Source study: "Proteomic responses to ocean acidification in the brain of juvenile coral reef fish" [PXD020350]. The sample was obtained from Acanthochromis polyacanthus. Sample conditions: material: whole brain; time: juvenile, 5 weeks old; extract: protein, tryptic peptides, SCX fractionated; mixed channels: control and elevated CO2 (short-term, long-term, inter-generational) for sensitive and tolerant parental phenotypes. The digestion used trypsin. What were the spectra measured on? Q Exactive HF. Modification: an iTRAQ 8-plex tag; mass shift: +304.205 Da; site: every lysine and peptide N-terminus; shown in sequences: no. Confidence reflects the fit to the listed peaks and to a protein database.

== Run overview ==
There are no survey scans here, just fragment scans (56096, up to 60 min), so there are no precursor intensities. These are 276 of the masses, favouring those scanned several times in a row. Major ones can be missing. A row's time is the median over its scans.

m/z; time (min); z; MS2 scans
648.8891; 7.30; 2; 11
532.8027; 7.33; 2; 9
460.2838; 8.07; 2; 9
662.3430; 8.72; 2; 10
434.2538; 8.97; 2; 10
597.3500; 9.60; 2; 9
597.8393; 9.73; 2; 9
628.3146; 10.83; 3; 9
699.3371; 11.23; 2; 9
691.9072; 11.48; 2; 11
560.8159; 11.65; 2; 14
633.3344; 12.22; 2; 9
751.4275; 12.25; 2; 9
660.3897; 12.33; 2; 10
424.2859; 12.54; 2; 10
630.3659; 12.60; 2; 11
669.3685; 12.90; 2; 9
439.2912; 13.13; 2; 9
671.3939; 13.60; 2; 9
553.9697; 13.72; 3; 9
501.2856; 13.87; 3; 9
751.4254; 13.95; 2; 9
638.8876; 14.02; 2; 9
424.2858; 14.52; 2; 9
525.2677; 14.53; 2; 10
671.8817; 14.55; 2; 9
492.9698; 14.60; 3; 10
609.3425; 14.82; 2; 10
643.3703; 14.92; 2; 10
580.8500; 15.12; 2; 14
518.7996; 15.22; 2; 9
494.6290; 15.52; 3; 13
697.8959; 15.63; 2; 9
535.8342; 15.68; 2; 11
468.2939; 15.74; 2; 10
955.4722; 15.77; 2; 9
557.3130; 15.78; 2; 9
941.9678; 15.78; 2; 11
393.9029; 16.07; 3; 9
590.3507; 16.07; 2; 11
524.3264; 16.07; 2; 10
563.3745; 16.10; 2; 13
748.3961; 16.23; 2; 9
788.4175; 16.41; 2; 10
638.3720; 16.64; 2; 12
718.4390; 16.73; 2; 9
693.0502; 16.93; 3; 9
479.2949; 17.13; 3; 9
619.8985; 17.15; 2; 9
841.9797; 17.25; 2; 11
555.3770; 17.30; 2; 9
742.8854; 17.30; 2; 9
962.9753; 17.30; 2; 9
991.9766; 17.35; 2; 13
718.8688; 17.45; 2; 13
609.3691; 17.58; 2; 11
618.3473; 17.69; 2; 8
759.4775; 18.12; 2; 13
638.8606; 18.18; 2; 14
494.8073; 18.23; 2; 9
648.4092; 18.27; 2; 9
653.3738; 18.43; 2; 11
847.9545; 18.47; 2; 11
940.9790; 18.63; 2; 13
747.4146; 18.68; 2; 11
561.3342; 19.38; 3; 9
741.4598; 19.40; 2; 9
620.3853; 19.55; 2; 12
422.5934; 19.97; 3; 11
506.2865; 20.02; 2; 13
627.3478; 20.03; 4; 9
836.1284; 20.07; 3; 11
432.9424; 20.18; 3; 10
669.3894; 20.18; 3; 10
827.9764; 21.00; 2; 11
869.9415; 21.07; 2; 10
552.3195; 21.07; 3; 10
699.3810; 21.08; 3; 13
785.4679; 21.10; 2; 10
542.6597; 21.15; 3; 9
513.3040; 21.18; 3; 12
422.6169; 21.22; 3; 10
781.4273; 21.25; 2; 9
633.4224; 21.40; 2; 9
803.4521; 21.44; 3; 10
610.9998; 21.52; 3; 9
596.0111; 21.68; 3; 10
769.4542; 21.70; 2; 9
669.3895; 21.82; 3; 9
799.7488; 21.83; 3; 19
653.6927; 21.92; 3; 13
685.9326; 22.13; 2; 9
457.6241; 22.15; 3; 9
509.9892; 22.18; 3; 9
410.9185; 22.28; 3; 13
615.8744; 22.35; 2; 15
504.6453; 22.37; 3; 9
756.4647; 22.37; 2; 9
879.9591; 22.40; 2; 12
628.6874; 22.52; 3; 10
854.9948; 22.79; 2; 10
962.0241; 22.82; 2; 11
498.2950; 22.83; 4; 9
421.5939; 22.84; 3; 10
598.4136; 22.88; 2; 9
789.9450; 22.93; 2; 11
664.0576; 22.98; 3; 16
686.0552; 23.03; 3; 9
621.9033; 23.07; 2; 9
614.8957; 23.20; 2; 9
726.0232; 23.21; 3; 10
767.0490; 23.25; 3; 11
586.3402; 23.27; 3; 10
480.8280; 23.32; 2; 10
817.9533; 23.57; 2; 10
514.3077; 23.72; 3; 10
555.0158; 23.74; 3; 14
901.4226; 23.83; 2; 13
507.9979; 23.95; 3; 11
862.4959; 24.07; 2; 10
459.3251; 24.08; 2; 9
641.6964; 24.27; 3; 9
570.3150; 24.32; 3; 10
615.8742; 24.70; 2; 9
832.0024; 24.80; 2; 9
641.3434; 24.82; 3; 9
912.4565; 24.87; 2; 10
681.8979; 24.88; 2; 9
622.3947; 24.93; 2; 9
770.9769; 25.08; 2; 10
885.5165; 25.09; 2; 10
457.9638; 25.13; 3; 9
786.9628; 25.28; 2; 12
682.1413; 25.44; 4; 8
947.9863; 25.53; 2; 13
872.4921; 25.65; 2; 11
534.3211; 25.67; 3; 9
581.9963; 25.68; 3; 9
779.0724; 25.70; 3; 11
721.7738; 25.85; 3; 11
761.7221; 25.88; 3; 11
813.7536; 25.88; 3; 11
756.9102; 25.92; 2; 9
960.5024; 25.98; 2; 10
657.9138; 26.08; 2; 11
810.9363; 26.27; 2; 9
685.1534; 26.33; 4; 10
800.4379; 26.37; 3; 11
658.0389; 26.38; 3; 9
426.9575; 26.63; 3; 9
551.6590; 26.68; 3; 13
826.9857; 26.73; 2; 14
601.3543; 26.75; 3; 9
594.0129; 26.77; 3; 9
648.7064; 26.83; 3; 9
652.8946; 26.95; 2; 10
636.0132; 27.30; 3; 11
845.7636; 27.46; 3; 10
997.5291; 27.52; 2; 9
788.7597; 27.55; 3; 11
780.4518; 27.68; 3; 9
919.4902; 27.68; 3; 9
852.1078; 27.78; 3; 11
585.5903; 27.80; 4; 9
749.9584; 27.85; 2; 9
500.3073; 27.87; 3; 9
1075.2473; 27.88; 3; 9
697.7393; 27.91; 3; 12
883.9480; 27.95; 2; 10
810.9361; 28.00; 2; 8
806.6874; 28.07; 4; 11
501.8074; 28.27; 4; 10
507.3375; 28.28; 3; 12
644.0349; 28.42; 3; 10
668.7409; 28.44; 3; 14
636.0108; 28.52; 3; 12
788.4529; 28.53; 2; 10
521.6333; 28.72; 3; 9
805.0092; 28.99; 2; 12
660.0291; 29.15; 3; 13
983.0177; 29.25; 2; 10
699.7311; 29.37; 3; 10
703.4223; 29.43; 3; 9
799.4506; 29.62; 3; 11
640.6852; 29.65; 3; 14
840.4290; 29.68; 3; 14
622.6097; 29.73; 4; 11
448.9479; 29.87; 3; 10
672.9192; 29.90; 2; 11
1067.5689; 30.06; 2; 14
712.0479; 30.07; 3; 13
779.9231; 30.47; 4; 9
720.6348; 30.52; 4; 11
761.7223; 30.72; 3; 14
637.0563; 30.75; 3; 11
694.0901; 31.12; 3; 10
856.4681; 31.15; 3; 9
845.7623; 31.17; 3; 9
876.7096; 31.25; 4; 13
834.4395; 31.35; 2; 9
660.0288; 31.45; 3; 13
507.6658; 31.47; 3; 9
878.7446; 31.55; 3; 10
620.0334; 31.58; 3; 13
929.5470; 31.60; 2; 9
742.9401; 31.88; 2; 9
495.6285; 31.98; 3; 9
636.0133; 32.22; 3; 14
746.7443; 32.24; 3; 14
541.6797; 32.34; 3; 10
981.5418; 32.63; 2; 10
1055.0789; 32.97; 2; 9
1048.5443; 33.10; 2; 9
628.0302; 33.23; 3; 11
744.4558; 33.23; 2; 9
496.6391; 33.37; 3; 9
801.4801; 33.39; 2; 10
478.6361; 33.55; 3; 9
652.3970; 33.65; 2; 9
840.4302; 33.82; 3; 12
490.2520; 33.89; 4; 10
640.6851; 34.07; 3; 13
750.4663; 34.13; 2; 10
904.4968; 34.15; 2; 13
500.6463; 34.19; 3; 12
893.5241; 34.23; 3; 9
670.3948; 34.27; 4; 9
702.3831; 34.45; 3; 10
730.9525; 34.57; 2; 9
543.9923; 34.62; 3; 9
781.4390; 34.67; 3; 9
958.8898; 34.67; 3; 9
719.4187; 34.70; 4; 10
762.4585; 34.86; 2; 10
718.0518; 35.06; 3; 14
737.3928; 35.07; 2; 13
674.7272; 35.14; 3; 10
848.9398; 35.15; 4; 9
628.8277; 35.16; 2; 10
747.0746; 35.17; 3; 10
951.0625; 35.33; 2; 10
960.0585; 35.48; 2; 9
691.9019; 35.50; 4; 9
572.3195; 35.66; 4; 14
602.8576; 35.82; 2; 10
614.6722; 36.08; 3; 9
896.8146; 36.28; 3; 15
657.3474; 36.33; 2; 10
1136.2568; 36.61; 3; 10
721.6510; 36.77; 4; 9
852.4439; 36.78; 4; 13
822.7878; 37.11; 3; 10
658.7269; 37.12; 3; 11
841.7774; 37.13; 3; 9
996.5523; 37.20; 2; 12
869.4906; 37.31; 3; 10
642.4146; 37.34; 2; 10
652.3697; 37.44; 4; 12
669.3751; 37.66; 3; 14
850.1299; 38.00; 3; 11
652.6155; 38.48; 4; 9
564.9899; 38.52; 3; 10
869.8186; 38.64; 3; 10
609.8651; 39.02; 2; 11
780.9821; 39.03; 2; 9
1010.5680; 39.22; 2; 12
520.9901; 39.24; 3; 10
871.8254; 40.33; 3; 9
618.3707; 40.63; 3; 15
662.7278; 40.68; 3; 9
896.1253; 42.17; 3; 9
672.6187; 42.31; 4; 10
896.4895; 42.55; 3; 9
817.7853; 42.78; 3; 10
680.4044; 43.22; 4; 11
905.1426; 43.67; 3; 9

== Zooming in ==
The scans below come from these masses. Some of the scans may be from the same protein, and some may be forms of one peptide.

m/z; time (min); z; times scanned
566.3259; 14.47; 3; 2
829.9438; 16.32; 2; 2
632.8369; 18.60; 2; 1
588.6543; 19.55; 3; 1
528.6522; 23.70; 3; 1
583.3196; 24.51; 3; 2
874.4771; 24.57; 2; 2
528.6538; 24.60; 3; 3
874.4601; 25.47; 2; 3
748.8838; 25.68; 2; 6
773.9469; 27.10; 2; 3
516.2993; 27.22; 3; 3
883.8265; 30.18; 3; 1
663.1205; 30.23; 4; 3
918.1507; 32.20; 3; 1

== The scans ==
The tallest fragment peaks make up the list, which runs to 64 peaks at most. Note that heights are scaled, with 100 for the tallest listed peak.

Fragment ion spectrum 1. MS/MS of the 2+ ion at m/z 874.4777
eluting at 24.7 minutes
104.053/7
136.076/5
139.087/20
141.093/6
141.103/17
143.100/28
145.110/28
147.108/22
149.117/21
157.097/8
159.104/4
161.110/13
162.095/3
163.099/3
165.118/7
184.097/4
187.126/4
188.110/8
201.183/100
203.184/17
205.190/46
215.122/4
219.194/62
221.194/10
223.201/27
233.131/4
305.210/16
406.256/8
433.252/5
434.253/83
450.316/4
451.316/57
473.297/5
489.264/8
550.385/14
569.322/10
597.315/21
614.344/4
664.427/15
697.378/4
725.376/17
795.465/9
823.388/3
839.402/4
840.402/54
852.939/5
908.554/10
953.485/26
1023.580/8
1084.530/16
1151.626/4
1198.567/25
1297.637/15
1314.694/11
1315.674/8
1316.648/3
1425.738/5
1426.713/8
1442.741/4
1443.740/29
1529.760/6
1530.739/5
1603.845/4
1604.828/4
Interpretation: EYQDLMNVK
Confidence: 99%
Alternatives: none found
Matched peaks: 104.053 (immonium M) | 136.076 (immonium Y) | 305.210 (whole tag) | 406.256 (a1) | 434.253 (b1) | 451.316 (y1) | 550.385 (y2) | 569.322 (a2) | 597.315 (b2) | 664.427 (y3) | 697.378 (a3) | 725.376 (b3) | 795.465 (y4) | 840.402 (b4) | 908.554 (y5) | 953.485 (b5) | 1023.580 (y6) | 1084.530 (b6) | 1151.626 (y7) | 1198.567 (b7) | 1297.637 (b8) | 1314.694 (y8)

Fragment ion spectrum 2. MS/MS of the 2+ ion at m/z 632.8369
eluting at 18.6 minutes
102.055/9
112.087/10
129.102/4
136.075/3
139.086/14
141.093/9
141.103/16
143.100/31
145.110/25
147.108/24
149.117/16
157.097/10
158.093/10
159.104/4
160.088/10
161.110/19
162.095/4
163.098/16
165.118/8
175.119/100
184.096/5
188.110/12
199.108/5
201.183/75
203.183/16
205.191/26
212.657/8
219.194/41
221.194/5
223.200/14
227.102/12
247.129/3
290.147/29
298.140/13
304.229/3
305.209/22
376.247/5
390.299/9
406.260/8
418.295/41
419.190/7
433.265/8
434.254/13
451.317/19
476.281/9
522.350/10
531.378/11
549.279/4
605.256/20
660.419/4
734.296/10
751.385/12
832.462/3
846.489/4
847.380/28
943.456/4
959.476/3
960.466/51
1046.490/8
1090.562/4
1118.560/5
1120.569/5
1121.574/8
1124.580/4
Interpretation: LLEGEEDR
Confidence: 99%
Alternatives: none found
Matched peaks: 102.055 (immonium E) | 112.087 (immonium R-NH3) | 158.093 (y1-NH3) | 175.119 (y1) | 290.147 (y2) | 390.299 (a1) | 418.295 (b1) | 419.190 (y3) | 531.378 (b2) | 605.256 (y5) | 660.419 (b3) | 734.296 (y6) | 846.489 (b5) | 847.380 (y7) | 1090.562 (b7)

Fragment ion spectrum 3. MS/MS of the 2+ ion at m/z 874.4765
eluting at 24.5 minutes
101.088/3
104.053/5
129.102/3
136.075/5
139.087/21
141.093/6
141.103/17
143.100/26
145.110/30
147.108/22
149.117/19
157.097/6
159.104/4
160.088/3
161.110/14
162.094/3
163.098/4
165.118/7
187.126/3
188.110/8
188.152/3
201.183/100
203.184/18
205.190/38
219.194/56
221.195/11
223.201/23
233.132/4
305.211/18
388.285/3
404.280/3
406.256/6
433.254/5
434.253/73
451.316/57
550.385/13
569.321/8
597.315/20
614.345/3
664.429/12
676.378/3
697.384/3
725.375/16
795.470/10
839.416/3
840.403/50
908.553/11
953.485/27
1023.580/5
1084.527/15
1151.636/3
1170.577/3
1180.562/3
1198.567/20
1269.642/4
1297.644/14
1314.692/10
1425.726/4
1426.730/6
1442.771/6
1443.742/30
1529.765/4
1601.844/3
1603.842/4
Same precursor as scan 1 and at about the same time. Shared peaks include scan 1's y1, y2, y3, y4, y5, y6, y7 and y8.
Interpretation: EYQDLMNVK
Confidence: 99%
Alternatives: none found
Matched peaks: 104.053 (immonium M) | 136.075 (immonium Y) | 305.211 (whole tag) | 406.256 (a1) | 434.253 (b1) | 451.316 (y1) | 550.385 (y2) | 569.321 (a2) | 597.315 (b2) | 664.429 (y3) | 697.384 (a3) | 725.375 (b3) | 795.470 (y4) | 840.403 (b4) | 908.553 (y5) | 953.485 (b5) | 1023.580 (y6) | 1084.527 (b6) | 1151.636 (y7) | 1170.577 (a7) | 1180.562 (b7-H2O) | 1198.567 (b7) | 1269.642 (a8) | 1297.644 (b8) | 1314.692 (y8)

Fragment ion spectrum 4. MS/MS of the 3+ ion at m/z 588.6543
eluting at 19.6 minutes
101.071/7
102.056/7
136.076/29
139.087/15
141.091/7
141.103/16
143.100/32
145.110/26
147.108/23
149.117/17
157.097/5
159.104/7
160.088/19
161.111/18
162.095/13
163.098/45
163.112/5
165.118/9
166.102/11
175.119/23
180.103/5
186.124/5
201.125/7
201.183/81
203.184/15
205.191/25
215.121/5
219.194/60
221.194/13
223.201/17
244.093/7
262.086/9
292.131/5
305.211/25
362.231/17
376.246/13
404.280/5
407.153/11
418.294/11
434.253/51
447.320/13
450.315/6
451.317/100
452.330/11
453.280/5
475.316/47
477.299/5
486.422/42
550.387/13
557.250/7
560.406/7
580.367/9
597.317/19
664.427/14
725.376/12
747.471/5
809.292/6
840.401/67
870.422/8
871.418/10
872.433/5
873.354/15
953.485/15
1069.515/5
Against scan 1, the neutral mass is about 16.00 Da heavier. Shared peaks include scan 1's b1, b2, b3, b4, b5, y1, y2 and y3.
Interpretation: EYQDLM(+15.99)NVK
Confidence: 99%
Alternatives: none found
Matched peaks: 101.071 (immonium Q) | 102.056 (immonium E) | 136.076 (immonium Y) | 305.211 (whole tag) | 407.153 (YQD internal) | 434.253 (b1) | 451.317 (y1) | 550.387 (y2) | 597.317 (b2) | 664.427 (y3) | 725.376 (b3) | 840.401 (b4) | 953.485 (b5)

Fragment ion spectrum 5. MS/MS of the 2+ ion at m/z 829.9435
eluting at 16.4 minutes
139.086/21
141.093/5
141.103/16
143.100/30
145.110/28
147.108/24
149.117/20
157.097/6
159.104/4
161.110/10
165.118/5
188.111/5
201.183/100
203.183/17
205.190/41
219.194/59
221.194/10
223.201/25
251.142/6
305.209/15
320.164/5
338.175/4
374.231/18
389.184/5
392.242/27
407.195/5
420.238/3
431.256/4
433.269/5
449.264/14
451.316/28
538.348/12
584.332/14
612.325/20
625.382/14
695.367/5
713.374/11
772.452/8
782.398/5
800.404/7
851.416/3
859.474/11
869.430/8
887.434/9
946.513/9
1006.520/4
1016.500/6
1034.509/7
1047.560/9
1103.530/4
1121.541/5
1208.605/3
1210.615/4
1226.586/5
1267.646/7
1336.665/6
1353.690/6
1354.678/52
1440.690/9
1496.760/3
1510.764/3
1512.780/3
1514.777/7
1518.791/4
Interpretation: SGYTSSFSSK
Confidence: 99%
Alternatives: none found
Matched peaks: 305.209 (whole tag) | 392.242 (b1) | 431.256 (b2-H2O) | 449.264 (b2) | 451.316 (y1) | 538.348 (y2) | 584.332 (a3) | 612.325 (b3) | 625.382 (y3) | 695.367 (b4-H2O) | 713.374 (b4) | 772.452 (y4) | 782.398 (b5-H2O) | 800.404 (b5) | 859.474 (y5) | 869.430 (b6-H2O) | 887.434 (b6) | 946.513 (y6) | 1016.500 (b7-H2O) | 1034.509 (b7) | 1047.560 (y7) | 1103.530 (b8-H2O) | 1121.541 (b8) | 1210.615 (y8) | 1267.646 (y9)

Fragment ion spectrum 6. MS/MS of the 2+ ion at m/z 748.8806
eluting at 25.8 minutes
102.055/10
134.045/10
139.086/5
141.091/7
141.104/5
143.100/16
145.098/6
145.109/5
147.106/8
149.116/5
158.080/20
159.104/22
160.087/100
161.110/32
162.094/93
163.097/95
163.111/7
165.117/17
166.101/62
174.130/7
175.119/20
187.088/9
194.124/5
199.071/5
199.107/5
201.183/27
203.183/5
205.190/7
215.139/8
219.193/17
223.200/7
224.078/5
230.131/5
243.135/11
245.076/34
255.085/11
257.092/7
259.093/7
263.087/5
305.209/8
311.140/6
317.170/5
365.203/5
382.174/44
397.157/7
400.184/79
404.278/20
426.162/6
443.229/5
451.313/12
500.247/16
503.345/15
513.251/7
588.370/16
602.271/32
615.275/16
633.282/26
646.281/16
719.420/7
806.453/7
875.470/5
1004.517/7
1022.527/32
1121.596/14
Interpretation: VVSESSEVIED
Confidence: 90%
Alternatives: none found
Matched peaks: 102.055 (immonium E) | 134.045 (y1) | 245.076 (y2-H2O) | 263.087 (y2) | 305.209 (whole tag) | 404.278 (b1) | 503.345 (b2) | 719.420 (b4) | 806.453 (b5) | 875.470 (b6-H2O) | 1004.517 (b7-H2O) | 1022.527 (b7) | 1121.596 (b8)

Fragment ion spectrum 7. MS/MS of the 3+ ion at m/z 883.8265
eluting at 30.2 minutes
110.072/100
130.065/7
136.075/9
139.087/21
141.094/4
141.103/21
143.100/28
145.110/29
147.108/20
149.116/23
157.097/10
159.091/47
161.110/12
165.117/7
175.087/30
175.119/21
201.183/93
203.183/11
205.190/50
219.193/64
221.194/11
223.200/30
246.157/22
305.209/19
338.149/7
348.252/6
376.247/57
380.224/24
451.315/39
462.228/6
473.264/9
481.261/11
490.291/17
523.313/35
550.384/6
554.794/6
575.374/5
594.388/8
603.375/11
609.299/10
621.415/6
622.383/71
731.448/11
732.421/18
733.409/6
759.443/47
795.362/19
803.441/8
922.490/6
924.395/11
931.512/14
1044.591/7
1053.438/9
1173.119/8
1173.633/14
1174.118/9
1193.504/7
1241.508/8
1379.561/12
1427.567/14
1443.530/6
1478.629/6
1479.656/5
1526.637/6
Interpretation: ANLEAQIAEAEERGELAVK
Confidence: 98%
Alternatives: none found
Matched peaks: 305.209 (whole tag) | 348.252 (a1) | 376.247 (b1) | 451.315 (y1) | 473.264 (b2-NH3) | 490.291 (b2) | 550.384 (y2) | 575.374 (a3) | 603.375 (b3) | 621.415 (y3) | 732.421 (b4) | 803.441 (b5) | 931.512 (b6) | 1044.591 (b7)
Probable second peptide in the scan: AFVHWYVGEGM(+15.99)EEGEFSEAR [z=3] - 175.119 (y1) | 246.157 (y2) | 462.228 (y4) | 523.313 (b2) | 609.299 (y5) | 622.383 (b3) | 759.443 (b4) | 795.362 (y7) | 924.395 (y8) | 1053.438 (y9)

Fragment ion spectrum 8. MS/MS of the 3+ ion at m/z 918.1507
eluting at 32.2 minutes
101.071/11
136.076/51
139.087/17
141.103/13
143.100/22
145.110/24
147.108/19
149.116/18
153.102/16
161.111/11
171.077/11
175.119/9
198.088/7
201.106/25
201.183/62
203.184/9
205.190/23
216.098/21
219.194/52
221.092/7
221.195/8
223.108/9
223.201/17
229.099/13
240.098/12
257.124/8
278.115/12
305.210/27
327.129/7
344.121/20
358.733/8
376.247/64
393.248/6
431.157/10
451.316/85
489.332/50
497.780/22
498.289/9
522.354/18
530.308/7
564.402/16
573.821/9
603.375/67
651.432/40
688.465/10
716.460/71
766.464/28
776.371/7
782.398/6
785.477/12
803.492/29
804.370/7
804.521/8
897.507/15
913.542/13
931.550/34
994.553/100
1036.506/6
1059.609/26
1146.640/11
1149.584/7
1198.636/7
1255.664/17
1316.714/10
Interpretation: AINISQQSTSYGGFPMDSLK
Confidence: 99%
Alternatives: none found
Matched peaks: 101.071 (immonium Q) | 136.076 (immonium Y) | 198.088 (SQ-H2O internal) | 201.106 (PM-CO internal) | 216.098 (SQ internal) | 221.092 (YG internal) | 229.099 (PM internal) | 257.124 (QQ internal) | 278.115 (YGG internal) | 305.210 (whole tag) | 376.247 (b1) | 431.157 (PMDS internal) | 451.316 (y1) | 489.332 (b2) | 497.780 (y6++) | 564.402 (y2) | 603.375 (b3) | 651.432 (y3) | 688.465 (a4) | 716.460 (b4) | 766.464 (y4) | 785.477 (b5-H2O) | 803.492 (b5) | 897.507 (y5) | 913.542 (b6-H2O) | 931.550 (b6) | 994.553 (y6) | 1059.609 (b7) | 1146.640 (b8) | 1198.636 (y8) | 1255.664 (y9) | 1316.714 (b10-H2O)

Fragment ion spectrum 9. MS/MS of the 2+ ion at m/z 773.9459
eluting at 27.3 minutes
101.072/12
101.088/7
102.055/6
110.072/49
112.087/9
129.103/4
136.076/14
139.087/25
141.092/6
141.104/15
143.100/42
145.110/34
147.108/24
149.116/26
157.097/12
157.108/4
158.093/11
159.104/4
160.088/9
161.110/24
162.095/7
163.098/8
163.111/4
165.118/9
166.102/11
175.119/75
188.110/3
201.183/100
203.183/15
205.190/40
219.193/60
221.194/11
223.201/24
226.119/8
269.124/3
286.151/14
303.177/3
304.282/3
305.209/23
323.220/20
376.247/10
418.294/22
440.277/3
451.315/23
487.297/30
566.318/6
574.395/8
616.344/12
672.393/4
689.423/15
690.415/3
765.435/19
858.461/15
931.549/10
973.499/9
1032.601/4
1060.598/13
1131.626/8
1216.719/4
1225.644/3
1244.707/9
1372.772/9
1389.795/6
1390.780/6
Interpretation: IRDLEEALQR
Confidence: 99%
Alternatives: none found
Matched peaks: 101.072 (immonium Q) | 102.055 (immonium E) | 112.087 (immonium R-NH3) | 157.108 (y1-H2O) | 158.093 (y1-NH3) | 175.119 (y1) | 286.151 (y2-NH3) | 303.177 (y2) | 305.209 (whole tag) | 418.294 (b1) | 487.297 (y4) | 566.318 (b7++) | 574.395 (b2) | 616.344 (y5) | 672.393 (b3-NH3) | 689.423 (b3) | 765.435 (precursor-NH3++) | 858.461 (y7) | 931.549 (b5) | 973.499 (y8) | 1032.601 (a6) | 1060.598 (b6) | 1131.626 (b7) | 1216.719 (a8) | 1244.707 (b8) | 1372.772 (b9)

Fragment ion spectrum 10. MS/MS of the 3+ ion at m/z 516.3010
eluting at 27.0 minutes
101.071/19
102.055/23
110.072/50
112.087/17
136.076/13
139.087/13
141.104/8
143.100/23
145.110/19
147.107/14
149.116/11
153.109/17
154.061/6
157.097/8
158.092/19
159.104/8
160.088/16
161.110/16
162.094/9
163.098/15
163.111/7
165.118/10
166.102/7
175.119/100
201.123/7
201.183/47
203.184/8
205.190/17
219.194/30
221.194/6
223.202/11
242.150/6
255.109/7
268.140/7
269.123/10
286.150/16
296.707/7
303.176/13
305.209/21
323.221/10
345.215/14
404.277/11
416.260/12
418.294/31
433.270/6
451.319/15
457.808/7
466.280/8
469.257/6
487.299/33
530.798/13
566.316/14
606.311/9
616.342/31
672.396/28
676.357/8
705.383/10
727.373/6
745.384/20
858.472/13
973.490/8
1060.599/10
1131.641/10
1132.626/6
Same neutral mass as scan 9, at another charge and at about the same time. Recurring here: that scan's b7, b7++, y1, y2, y4, y5, y7 and y8.
Interpretation: IRDLEEALQR
Confidence: 99%
Alternatives: none found
Matched peaks: 101.071 (immonium Q) | 102.055 (immonium E) | 112.087 (immonium R-NH3) | 158.092 (y1-NH3) | 175.119 (y1) | 286.150 (y2-NH3) | 303.176 (y2) | 345.215 (b3++) | 416.260 (y3) | 418.294 (b1) | 466.280 (b5++) | 487.299 (y4) | 530.798 (b6++) | 566.316 (b7++) | 616.342 (y5) | 672.396 (b3-NH3) | 727.373 (y6-H2O) | 745.384 (y6) | 858.472 (y7) | 973.490 (y8) | 1060.599 (b6) | 1131.641 (b7)

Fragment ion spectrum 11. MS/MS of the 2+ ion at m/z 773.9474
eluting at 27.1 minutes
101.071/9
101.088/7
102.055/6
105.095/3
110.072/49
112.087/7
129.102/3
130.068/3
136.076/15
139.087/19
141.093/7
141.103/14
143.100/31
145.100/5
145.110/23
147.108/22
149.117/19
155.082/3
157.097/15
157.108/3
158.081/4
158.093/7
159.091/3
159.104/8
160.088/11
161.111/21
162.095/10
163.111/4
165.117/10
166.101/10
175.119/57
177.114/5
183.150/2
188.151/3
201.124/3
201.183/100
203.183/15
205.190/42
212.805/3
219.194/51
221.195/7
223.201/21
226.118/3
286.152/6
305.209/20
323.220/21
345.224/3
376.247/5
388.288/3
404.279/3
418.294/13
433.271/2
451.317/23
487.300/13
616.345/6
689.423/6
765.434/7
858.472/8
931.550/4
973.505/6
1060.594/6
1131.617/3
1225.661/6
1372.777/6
Same neutral mass as scan 10, at another charge and at about the same time. Recurring here: that scan's b1, b6, b7, y1, y4, y5, y7 and y8.
Interpretation: IRDLEEALQR
Confidence: 99%
Alternatives: none found
Matched peaks: 101.071 (immonium Q) | 102.055 (immonium E) | 112.087 (immonium R-NH3) | 157.108 (y1-H2O) | 158.093 (y1-NH3) | 175.119 (y1) | 286.152 (y2-NH3) | 418.294 (b1) | 487.300 (y4) | 616.345 (y5) | 689.423 (b3) | 765.434 (precursor-NH3++) | 858.472 (y7) | 931.550 (b5) | 973.505 (y8) | 1060.594 (b6) | 1131.617 (b7) | 1372.777 (b9)

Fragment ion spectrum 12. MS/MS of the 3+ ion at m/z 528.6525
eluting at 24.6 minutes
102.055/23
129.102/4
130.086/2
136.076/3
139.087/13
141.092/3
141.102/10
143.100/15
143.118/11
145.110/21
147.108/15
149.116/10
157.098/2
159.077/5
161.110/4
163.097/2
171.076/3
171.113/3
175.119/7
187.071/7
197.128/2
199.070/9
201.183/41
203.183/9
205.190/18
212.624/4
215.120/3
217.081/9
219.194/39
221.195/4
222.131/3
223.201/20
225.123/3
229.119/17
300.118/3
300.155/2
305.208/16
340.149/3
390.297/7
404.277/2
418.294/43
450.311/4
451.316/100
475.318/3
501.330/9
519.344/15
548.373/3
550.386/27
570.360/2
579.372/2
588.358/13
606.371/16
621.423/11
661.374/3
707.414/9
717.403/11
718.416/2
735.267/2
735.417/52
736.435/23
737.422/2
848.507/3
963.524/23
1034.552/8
Interpretation: LTSEIDAVK
Confidence: 99%
Alternatives: none found
Matched peaks: 102.055 (immonium E) | 143.118 (AV-CO internal) | 159.077 (DA-CO internal) | 171.113 (AV internal) | 187.071 (DA internal) | 199.070 (SE-H2O internal) | 217.081 (SE internal) | 229.119 (ID internal) | 300.155 (IDA internal) | 390.297 (a1) | 418.294 (b1) | 451.316 (y1) | 501.330 (b2-H2O) | 519.344 (b2) | 550.386 (y2) | 588.358 (b3-H2O) | 606.371 (b3) | 621.423 (y3) | 717.403 (b4-H2O) | 735.417 (b4) | 848.507 (b5) | 963.524 (b6) | 1034.552 (b7)

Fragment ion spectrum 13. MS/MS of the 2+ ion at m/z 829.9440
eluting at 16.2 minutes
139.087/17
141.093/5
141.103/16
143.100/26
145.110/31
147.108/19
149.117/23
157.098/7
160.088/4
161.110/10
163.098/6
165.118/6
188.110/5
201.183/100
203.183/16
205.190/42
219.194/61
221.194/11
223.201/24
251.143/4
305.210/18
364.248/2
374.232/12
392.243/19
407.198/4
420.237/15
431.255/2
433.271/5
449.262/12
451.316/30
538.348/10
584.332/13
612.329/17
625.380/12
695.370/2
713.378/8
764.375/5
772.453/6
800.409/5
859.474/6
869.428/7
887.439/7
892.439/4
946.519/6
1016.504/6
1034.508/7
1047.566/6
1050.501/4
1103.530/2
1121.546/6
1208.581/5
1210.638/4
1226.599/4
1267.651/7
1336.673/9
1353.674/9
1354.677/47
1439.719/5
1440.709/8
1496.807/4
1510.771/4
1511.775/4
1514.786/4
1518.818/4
The same precursor as scan 5 and at about the same time. Recurring here: scan 5's y2, y3, y4, y5, y6, y7, y8 and y9.
Interpretation: SGYTSSFSSK
Confidence: 99%
Alternatives: none found
Matched peaks: 305.210 (whole tag) | 364.248 (a1) | 392.243 (b1) | 431.255 (b2-H2O) | 449.262 (b2) | 451.316 (y1) | 538.348 (y2) | 584.332 (a3) | 612.329 (b3) | 625.380 (y3) | 695.370 (b4-H2O) | 713.378 (b4) | 772.453 (y4) | 800.409 (b5) | 859.474 (y5) | 869.428 (b6-H2O) | 887.439 (b6) | 946.519 (y6) | 1016.504 (b7-H2O) | 1034.508 (b7) | 1047.566 (y7) | 1103.530 (b8-H2O) | 1121.546 (b8) | 1208.581 (b9) | 1210.638 (y8) | 1267.651 (y9)

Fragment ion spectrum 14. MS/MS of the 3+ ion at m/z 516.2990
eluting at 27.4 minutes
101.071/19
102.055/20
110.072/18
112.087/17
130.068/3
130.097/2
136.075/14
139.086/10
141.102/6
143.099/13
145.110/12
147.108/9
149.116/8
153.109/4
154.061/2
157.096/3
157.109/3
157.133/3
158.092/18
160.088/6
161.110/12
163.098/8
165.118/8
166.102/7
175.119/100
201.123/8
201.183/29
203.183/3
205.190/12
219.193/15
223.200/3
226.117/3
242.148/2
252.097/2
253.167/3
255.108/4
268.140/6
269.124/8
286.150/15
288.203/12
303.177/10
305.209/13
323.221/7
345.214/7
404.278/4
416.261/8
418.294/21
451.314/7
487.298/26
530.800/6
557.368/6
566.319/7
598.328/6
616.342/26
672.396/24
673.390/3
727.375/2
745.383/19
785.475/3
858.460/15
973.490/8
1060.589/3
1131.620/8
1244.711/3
Same neutral mass as scan 9, in a different charge state and at about the same time. Shared peaks include that scan's b7++, b8, y1, y2, y4, y5, y7 and y8.
Interpretation: IRDLEEALQR
Confidence: 99%
Alternatives: none found
Matched peaks: 101.071 (immonium Q) | 102.055 (immonium E) | 112.087 (immonium R-NH3) | 157.109 (y1-H2O) | 158.092 (y1-NH3) | 175.119 (y1) | 242.148 (LQ internal) | 286.150 (y2-NH3) | 303.177 (y2) | 305.209 (whole tag) | 345.214 (b3++) | 416.261 (y3) | 418.294 (b1) | 487.298 (y4) | 530.800 (b6++) | 557.368 (b2-NH3) | 566.319 (b7++) | 598.328 (y5-H2O) | 616.342 (y5) | 672.396 (b3-NH3) | 727.375 (y6-H2O) | 745.383 (y6) | 785.475 (b4-NH3) | 858.460 (y7) | 973.490 (y8) | 1060.589 (b6) | 1131.620 (b7) | 1244.711 (b8)

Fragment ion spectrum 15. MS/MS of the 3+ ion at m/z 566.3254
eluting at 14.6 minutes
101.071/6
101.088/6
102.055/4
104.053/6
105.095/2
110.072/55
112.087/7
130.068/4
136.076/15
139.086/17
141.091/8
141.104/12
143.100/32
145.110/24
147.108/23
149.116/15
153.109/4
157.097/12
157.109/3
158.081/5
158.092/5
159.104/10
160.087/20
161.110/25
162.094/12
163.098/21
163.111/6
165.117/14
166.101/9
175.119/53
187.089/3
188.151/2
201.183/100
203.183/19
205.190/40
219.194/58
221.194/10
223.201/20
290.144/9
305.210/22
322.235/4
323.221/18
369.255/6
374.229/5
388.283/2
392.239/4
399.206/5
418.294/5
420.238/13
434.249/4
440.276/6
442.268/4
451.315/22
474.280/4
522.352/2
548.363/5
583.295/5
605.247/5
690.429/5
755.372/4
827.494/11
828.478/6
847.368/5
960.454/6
Relative to scan 2, this peptide measures about 432.30 Da heavier. Shared peaks include that scan's y1, y2, y5 and y7.
Interpretation: KLLEGEEDR
Confidence: 90%
Alternatives: none found
Matched peaks: 102.055 (immonium E) | 112.087 (immonium R-NH3) | 158.092 (y1-NH3) | 175.119 (y1) | 290.144 (y2) | 305.210 (whole tag) | 369.255 (b1++) | 605.247 (y5) | 847.368 (y7) | 960.454 (y8)

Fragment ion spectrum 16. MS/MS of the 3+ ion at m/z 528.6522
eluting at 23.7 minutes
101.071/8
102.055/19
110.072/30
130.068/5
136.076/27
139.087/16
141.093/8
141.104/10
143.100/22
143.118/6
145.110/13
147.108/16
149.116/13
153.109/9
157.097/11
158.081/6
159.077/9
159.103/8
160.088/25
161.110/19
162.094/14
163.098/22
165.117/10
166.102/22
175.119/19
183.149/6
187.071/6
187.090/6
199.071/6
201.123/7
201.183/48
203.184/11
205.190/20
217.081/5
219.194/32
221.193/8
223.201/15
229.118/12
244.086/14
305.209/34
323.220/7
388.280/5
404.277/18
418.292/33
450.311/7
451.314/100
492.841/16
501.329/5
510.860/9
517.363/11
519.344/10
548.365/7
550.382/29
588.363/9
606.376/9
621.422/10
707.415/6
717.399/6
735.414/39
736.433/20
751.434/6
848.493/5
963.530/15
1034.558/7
Same precursor as scan 12. Recurring here: scan 12's b3, b4, b5, b6, b7, y1, y2 and y3.
Interpretation: LTSEIDAVK
Confidence: 99%
Alternatives: none found
Matched peaks: 102.055 (immonium E) | 305.209 (whole tag) | 418.292 (b1) | 451.314 (y1) | 501.329 (b2-H2O) | 519.344 (b2) | 550.382 (y2) | 588.363 (b3-H2O) | 606.376 (b3) | 621.422 (y3) | 707.415 (a4) | 717.399 (b4-H2O) | 735.414 (b4) | 736.433 (y4) | 848.493 (b5) | 963.530 (b6) | 1034.558 (b7)

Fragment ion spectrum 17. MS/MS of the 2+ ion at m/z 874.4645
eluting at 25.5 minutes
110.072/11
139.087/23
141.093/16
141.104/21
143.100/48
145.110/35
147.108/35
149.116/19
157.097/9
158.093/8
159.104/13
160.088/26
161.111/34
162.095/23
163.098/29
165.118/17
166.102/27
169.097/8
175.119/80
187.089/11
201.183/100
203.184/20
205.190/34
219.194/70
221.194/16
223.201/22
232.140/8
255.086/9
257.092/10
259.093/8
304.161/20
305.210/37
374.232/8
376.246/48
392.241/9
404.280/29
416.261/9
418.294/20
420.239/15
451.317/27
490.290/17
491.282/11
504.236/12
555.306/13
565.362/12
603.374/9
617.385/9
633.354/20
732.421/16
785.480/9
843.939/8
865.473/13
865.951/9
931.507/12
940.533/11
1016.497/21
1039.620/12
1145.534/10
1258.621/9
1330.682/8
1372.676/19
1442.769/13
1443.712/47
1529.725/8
Against scan 7, the neutral mass is about 901.54 Da lighter. The peaks in common include scan 7's b1, b2, b3, b4 and b6.
Interpretation: ANLEAQIAEAEER
Confidence: 90%
Alternatives: none found
Matched peaks: 158.093 (y1-NH3) | 175.119 (y1) | 304.161 (y2) | 305.210 (whole tag) | 376.246 (b1) | 490.290 (b2) | 504.236 (y4) | 603.374 (b3) | 732.421 (b4) | 865.951 (precursor-NH3++) | 931.507 (b6) | 1016.497 (y9) | 1145.534 (y10) | 1258.621 (y11) | 1372.676 (y12)

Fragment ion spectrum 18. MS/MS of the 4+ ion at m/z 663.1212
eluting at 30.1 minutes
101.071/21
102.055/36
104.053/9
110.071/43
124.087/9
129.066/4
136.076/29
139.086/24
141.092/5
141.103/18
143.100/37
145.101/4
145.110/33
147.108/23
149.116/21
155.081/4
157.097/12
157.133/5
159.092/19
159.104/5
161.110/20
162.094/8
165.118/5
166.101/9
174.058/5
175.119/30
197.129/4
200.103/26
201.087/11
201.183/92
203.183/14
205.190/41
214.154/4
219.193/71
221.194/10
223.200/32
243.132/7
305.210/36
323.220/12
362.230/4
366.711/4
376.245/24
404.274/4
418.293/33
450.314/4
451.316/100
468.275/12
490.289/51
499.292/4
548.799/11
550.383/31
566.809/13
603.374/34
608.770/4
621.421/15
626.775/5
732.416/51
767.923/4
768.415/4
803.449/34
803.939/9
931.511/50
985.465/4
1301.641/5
The same neutral mass as scan 7, at another charge and at about the same time. The peaks in common include that scan's b2, b3, b4, b5, b6, y1, y2 and y3.
Interpretation: ANLEAQIAEAEERGELAVK
Confidence: 99%
Alternatives: none found
Matched peaks: 101.071 (immonium Q) | 102.055 (immonium E) | 305.210 (whole tag) | 376.245 (b1) | 451.316 (y1) | 490.289 (b2) | 550.383 (y2) | 603.374 (b3) | 621.421 (y3) | 732.416 (b4) | 767.923 (y11++) | 803.449 (b5) | 931.511 (b6)

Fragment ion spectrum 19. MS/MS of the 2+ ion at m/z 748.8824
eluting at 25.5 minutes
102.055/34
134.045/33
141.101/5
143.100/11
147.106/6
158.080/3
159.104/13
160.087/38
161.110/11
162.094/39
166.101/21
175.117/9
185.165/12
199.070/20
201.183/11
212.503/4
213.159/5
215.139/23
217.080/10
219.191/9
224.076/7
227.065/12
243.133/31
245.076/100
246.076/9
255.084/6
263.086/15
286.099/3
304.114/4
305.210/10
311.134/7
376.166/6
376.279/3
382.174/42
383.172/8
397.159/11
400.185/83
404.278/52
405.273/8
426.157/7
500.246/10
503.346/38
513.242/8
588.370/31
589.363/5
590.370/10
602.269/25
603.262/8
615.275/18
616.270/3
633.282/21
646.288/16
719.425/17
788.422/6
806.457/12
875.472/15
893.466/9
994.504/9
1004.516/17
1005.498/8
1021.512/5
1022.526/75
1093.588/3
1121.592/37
Same precursor as scan 6 and at about the same time. Recurring here: that scan's b1, b2, b4, b5, b7, b8, y1 and y2.
Interpretation: VVSESSEVIED
Confidence: 99%
Alternatives: none found
Matched peaks: 102.055 (immonium E) | 134.045 (y1) | 245.076 (y2-H2O) | 263.086 (y2) | 304.114 (SES internal) | 305.210 (whole tag) | 376.166 (y3) | 376.279 (a1) | 404.278 (b1) | 503.346 (b2) | 719.425 (b4) | 806.457 (b5) | 875.472 (b6-H2O) | 1004.516 (b7-H2O) | 1022.526 (b7) | 1121.592 (b8)

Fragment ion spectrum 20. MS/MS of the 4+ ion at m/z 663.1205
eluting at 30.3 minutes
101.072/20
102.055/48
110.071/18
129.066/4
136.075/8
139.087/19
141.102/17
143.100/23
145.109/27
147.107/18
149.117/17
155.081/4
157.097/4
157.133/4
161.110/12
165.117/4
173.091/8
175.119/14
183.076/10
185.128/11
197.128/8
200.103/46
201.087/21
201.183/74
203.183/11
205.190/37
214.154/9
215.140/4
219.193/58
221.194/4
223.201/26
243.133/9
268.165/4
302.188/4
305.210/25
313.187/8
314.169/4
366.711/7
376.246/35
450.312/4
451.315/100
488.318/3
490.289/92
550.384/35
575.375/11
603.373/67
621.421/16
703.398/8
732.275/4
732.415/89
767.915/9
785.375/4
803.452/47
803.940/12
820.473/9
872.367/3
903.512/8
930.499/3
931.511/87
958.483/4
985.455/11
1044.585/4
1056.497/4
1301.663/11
The same precursor as scan 18 and at about the same time. Recurring here: that scan's b3, b4, b5, b6, y1, y2, y3 and y11++.
Interpretation: ANLEAQIAEAEERGELAVK
Confidence: 99%
Alternatives: none found
Matched peaks: 101.072 (immonium Q) | 102.055 (immonium E) | 157.133 (IA-CO internal) | 173.091 (EA-CO internal) | 183.076 (EA-H2O internal) | 185.128 (IA internal) | 200.103 (AQ internal) | 201.087 (EA internal) | 215.140 (LE-CO internal) | 243.133 (LE internal) | 305.210 (whole tag) | 313.187 (AQI internal) | 314.169 (LEA internal) | 376.246 (b1) | 451.315 (y1) | 490.289 (b2) | 550.384 (y2) | 575.375 (a3) | 603.373 (b3) | 621.421 (y3) | 703.398 (y10++) | 732.415 (b4) | 767.915 (y11++) | 803.452 (b5) | 903.512 (a6) | 931.511 (b6) | 958.483 (b15++) | 1044.585 (b7)

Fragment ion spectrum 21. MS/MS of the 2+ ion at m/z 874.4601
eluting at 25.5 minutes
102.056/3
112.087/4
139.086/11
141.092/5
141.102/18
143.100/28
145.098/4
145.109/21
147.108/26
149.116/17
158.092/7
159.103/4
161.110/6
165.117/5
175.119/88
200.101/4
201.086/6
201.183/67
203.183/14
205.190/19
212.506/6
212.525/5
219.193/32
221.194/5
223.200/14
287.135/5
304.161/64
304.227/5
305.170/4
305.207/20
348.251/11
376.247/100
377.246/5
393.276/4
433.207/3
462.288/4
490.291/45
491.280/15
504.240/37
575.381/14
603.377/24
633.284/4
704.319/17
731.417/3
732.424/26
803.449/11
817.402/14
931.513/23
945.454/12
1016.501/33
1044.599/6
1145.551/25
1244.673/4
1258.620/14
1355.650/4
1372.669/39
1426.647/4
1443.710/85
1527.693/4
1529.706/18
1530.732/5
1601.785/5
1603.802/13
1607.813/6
Same precursor as scan 17 and at about the same time. Recurring here: scan 17's b6, y1, y2, y4, y9, y10, y11 and y12.
Interpretation: ANLEAQIAEAEER
Confidence: 99%
Alternatives: none found
Matched peaks: 102.056 (immonium E) | 112.087 (immonium R-NH3) | 158.092 (y1-NH3) | 175.119 (y1) | 200.101 (AQ internal) | 201.086 (EA internal) | 287.135 (y2-NH3) | 304.161 (y2) | 348.251 (a1) | 376.247 (b1) | 433.207 (y3) | 490.291 (b2) | 504.240 (y4) | 575.381 (a3) | 603.377 (b3) | 633.284 (y5) | 704.319 (y6) | 732.424 (b4) | 803.449 (b5) | 817.402 (y7) | 931.513 (b6) | 945.454 (y8) | 1016.501 (y9) | 1044.599 (b7) | 1145.551 (y10) | 1244.673 (b9) | 1258.620 (y11) | 1355.650 (y12-NH3) | 1372.669 (y12)

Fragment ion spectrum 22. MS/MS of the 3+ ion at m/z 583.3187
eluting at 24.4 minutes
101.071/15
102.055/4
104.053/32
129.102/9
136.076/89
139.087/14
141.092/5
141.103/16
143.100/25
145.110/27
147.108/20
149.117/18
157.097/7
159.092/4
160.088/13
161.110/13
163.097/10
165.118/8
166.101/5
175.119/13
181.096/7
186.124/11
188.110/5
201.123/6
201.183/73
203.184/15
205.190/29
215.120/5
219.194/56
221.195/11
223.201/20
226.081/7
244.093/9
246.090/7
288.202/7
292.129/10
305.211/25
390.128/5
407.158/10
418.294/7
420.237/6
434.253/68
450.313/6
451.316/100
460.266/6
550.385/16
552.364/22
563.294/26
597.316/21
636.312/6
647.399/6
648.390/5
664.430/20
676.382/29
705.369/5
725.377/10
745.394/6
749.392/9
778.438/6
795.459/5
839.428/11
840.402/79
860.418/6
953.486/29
Same neutral mass as scan 3, in a different charge state and at about the same time. Shared peaks include that scan's b2, b3, b4, b5, y1, y2, y3 and y4.
Interpretation: EYQDLMNVK
Confidence: 99%
Alternatives: none found
Matched peaks: 101.071 (immonium Q) | 102.055 (immonium E) | 104.053 (immonium M) | 136.076 (immonium Y) | 244.093 (QD internal) | 246.090 (MN internal) | 292.129 (YQ internal) | 305.211 (whole tag) | 434.253 (b1) | 451.316 (y1) | 550.385 (y2) | 597.316 (b2) | 647.399 (y3-NH3) | 664.430 (y3) | 725.377 (b3) | 778.438 (y4-NH3) | 795.459 (y4) | 840.402 (b4) | 953.486 (b5)

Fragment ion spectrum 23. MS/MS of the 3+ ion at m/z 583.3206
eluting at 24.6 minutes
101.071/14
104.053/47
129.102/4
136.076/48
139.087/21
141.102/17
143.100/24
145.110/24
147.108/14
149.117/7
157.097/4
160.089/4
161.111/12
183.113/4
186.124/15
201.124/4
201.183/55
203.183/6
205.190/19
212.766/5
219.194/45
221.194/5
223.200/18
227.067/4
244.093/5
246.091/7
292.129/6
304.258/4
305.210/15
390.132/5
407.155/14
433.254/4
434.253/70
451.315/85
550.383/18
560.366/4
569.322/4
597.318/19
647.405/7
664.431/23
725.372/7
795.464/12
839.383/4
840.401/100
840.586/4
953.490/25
The same neutral mass as scan 1, at another charge and at about the same time. The peaks in common include that scan's b2, b3, b4, b5, y1, y2, y3 and y4.
Interpretation: EYQDLMNVK
Confidence: 99%
Alternatives: none found
Matched peaks: 101.071 (immonium Q) | 104.053 (immonium M) | 136.076 (immonium Y) | 244.093 (QD internal) | 246.091 (MN internal) | 292.129 (YQ internal) | 305.210 (whole tag) | 407.155 (YQD internal) | 434.253 (b1) | 451.315 (y1) | 550.383 (y2) | 569.322 (a2) | 597.318 (b2) | 647.405 (y3-NH3) | 664.431 (y3) | 725.372 (b3) | 795.464 (y4) | 840.401 (b4) | 953.490 (b5)

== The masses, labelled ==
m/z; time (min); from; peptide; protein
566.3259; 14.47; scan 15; KLLEGEEDR; Keratin 8 (A0A3Q1GSQ6) (or a close relative)
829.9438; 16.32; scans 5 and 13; SGYTSSFSSK; Keratin 8 (A0A3Q1GSQ6) (or a close relative)
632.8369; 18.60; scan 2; LLEGEEDR; Keratin 8 (A0A3Q1GSQ6) (or a close relative)
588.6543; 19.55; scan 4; EYQDLM(+15.99)NVK; Keratin 8 (A0A3Q1GSQ6) (or a close relative)
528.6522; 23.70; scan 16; LTSEIDAVK; Keratin 8 (A0A3Q1GSQ6) (or a close relative)
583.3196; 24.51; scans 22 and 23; EYQDLMNVK; Keratin 8 (A0A3Q1GSQ6) (or a close relative)
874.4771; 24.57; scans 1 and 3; EYQDLMNVK; Keratin 8 (A0A3Q1GSQ6) (or a close relative)
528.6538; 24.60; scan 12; LTSEIDAVK; Keratin 8 (A0A3Q1GSQ6) (or a close relative)
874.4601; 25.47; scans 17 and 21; ANLEAQIAEAEER; Keratin 8 (A0A3Q1GSQ6) (or a close relative)
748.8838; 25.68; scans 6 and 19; VVSESSEVIED; Keratin 8 (A0A3Q1GSQ6) (or a close relative)
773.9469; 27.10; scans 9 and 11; IRDLEEALQR; Keratin 8 (A0A3Q1GSQ6) (or a close relative)
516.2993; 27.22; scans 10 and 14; IRDLEEALQR; Keratin 8 (A0A3Q1GSQ6) (or a close relative)
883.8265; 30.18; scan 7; ANLEAQIAEAEERGELAVK; Keratin 8 (A0A3Q1GSQ6) (or a close relative)
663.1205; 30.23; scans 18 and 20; ANLEAQIAEAEERGELAVK; Keratin 8 (A0A3Q1GSQ6) (or a close relative)
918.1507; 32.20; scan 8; AINISQQSTSYGGFPMDSLK; Keratin 8 (A0A3Q1GSQ6) (or a close relative)

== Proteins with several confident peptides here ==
- Scans 1, 2, 3, 4, 5, 6, 7, 8, 9, 10, 11, 12, 13, 14, 15, 16, 17, 18, 19, 20, 21, 22 and 23: 10 peptides of Keratin 8 (A0A3Q1GSQ6). These scans cover residues 341-349, 353-371, 377-386, 397-405, 417-425, 432-461 and 515-525 of its 525 residues.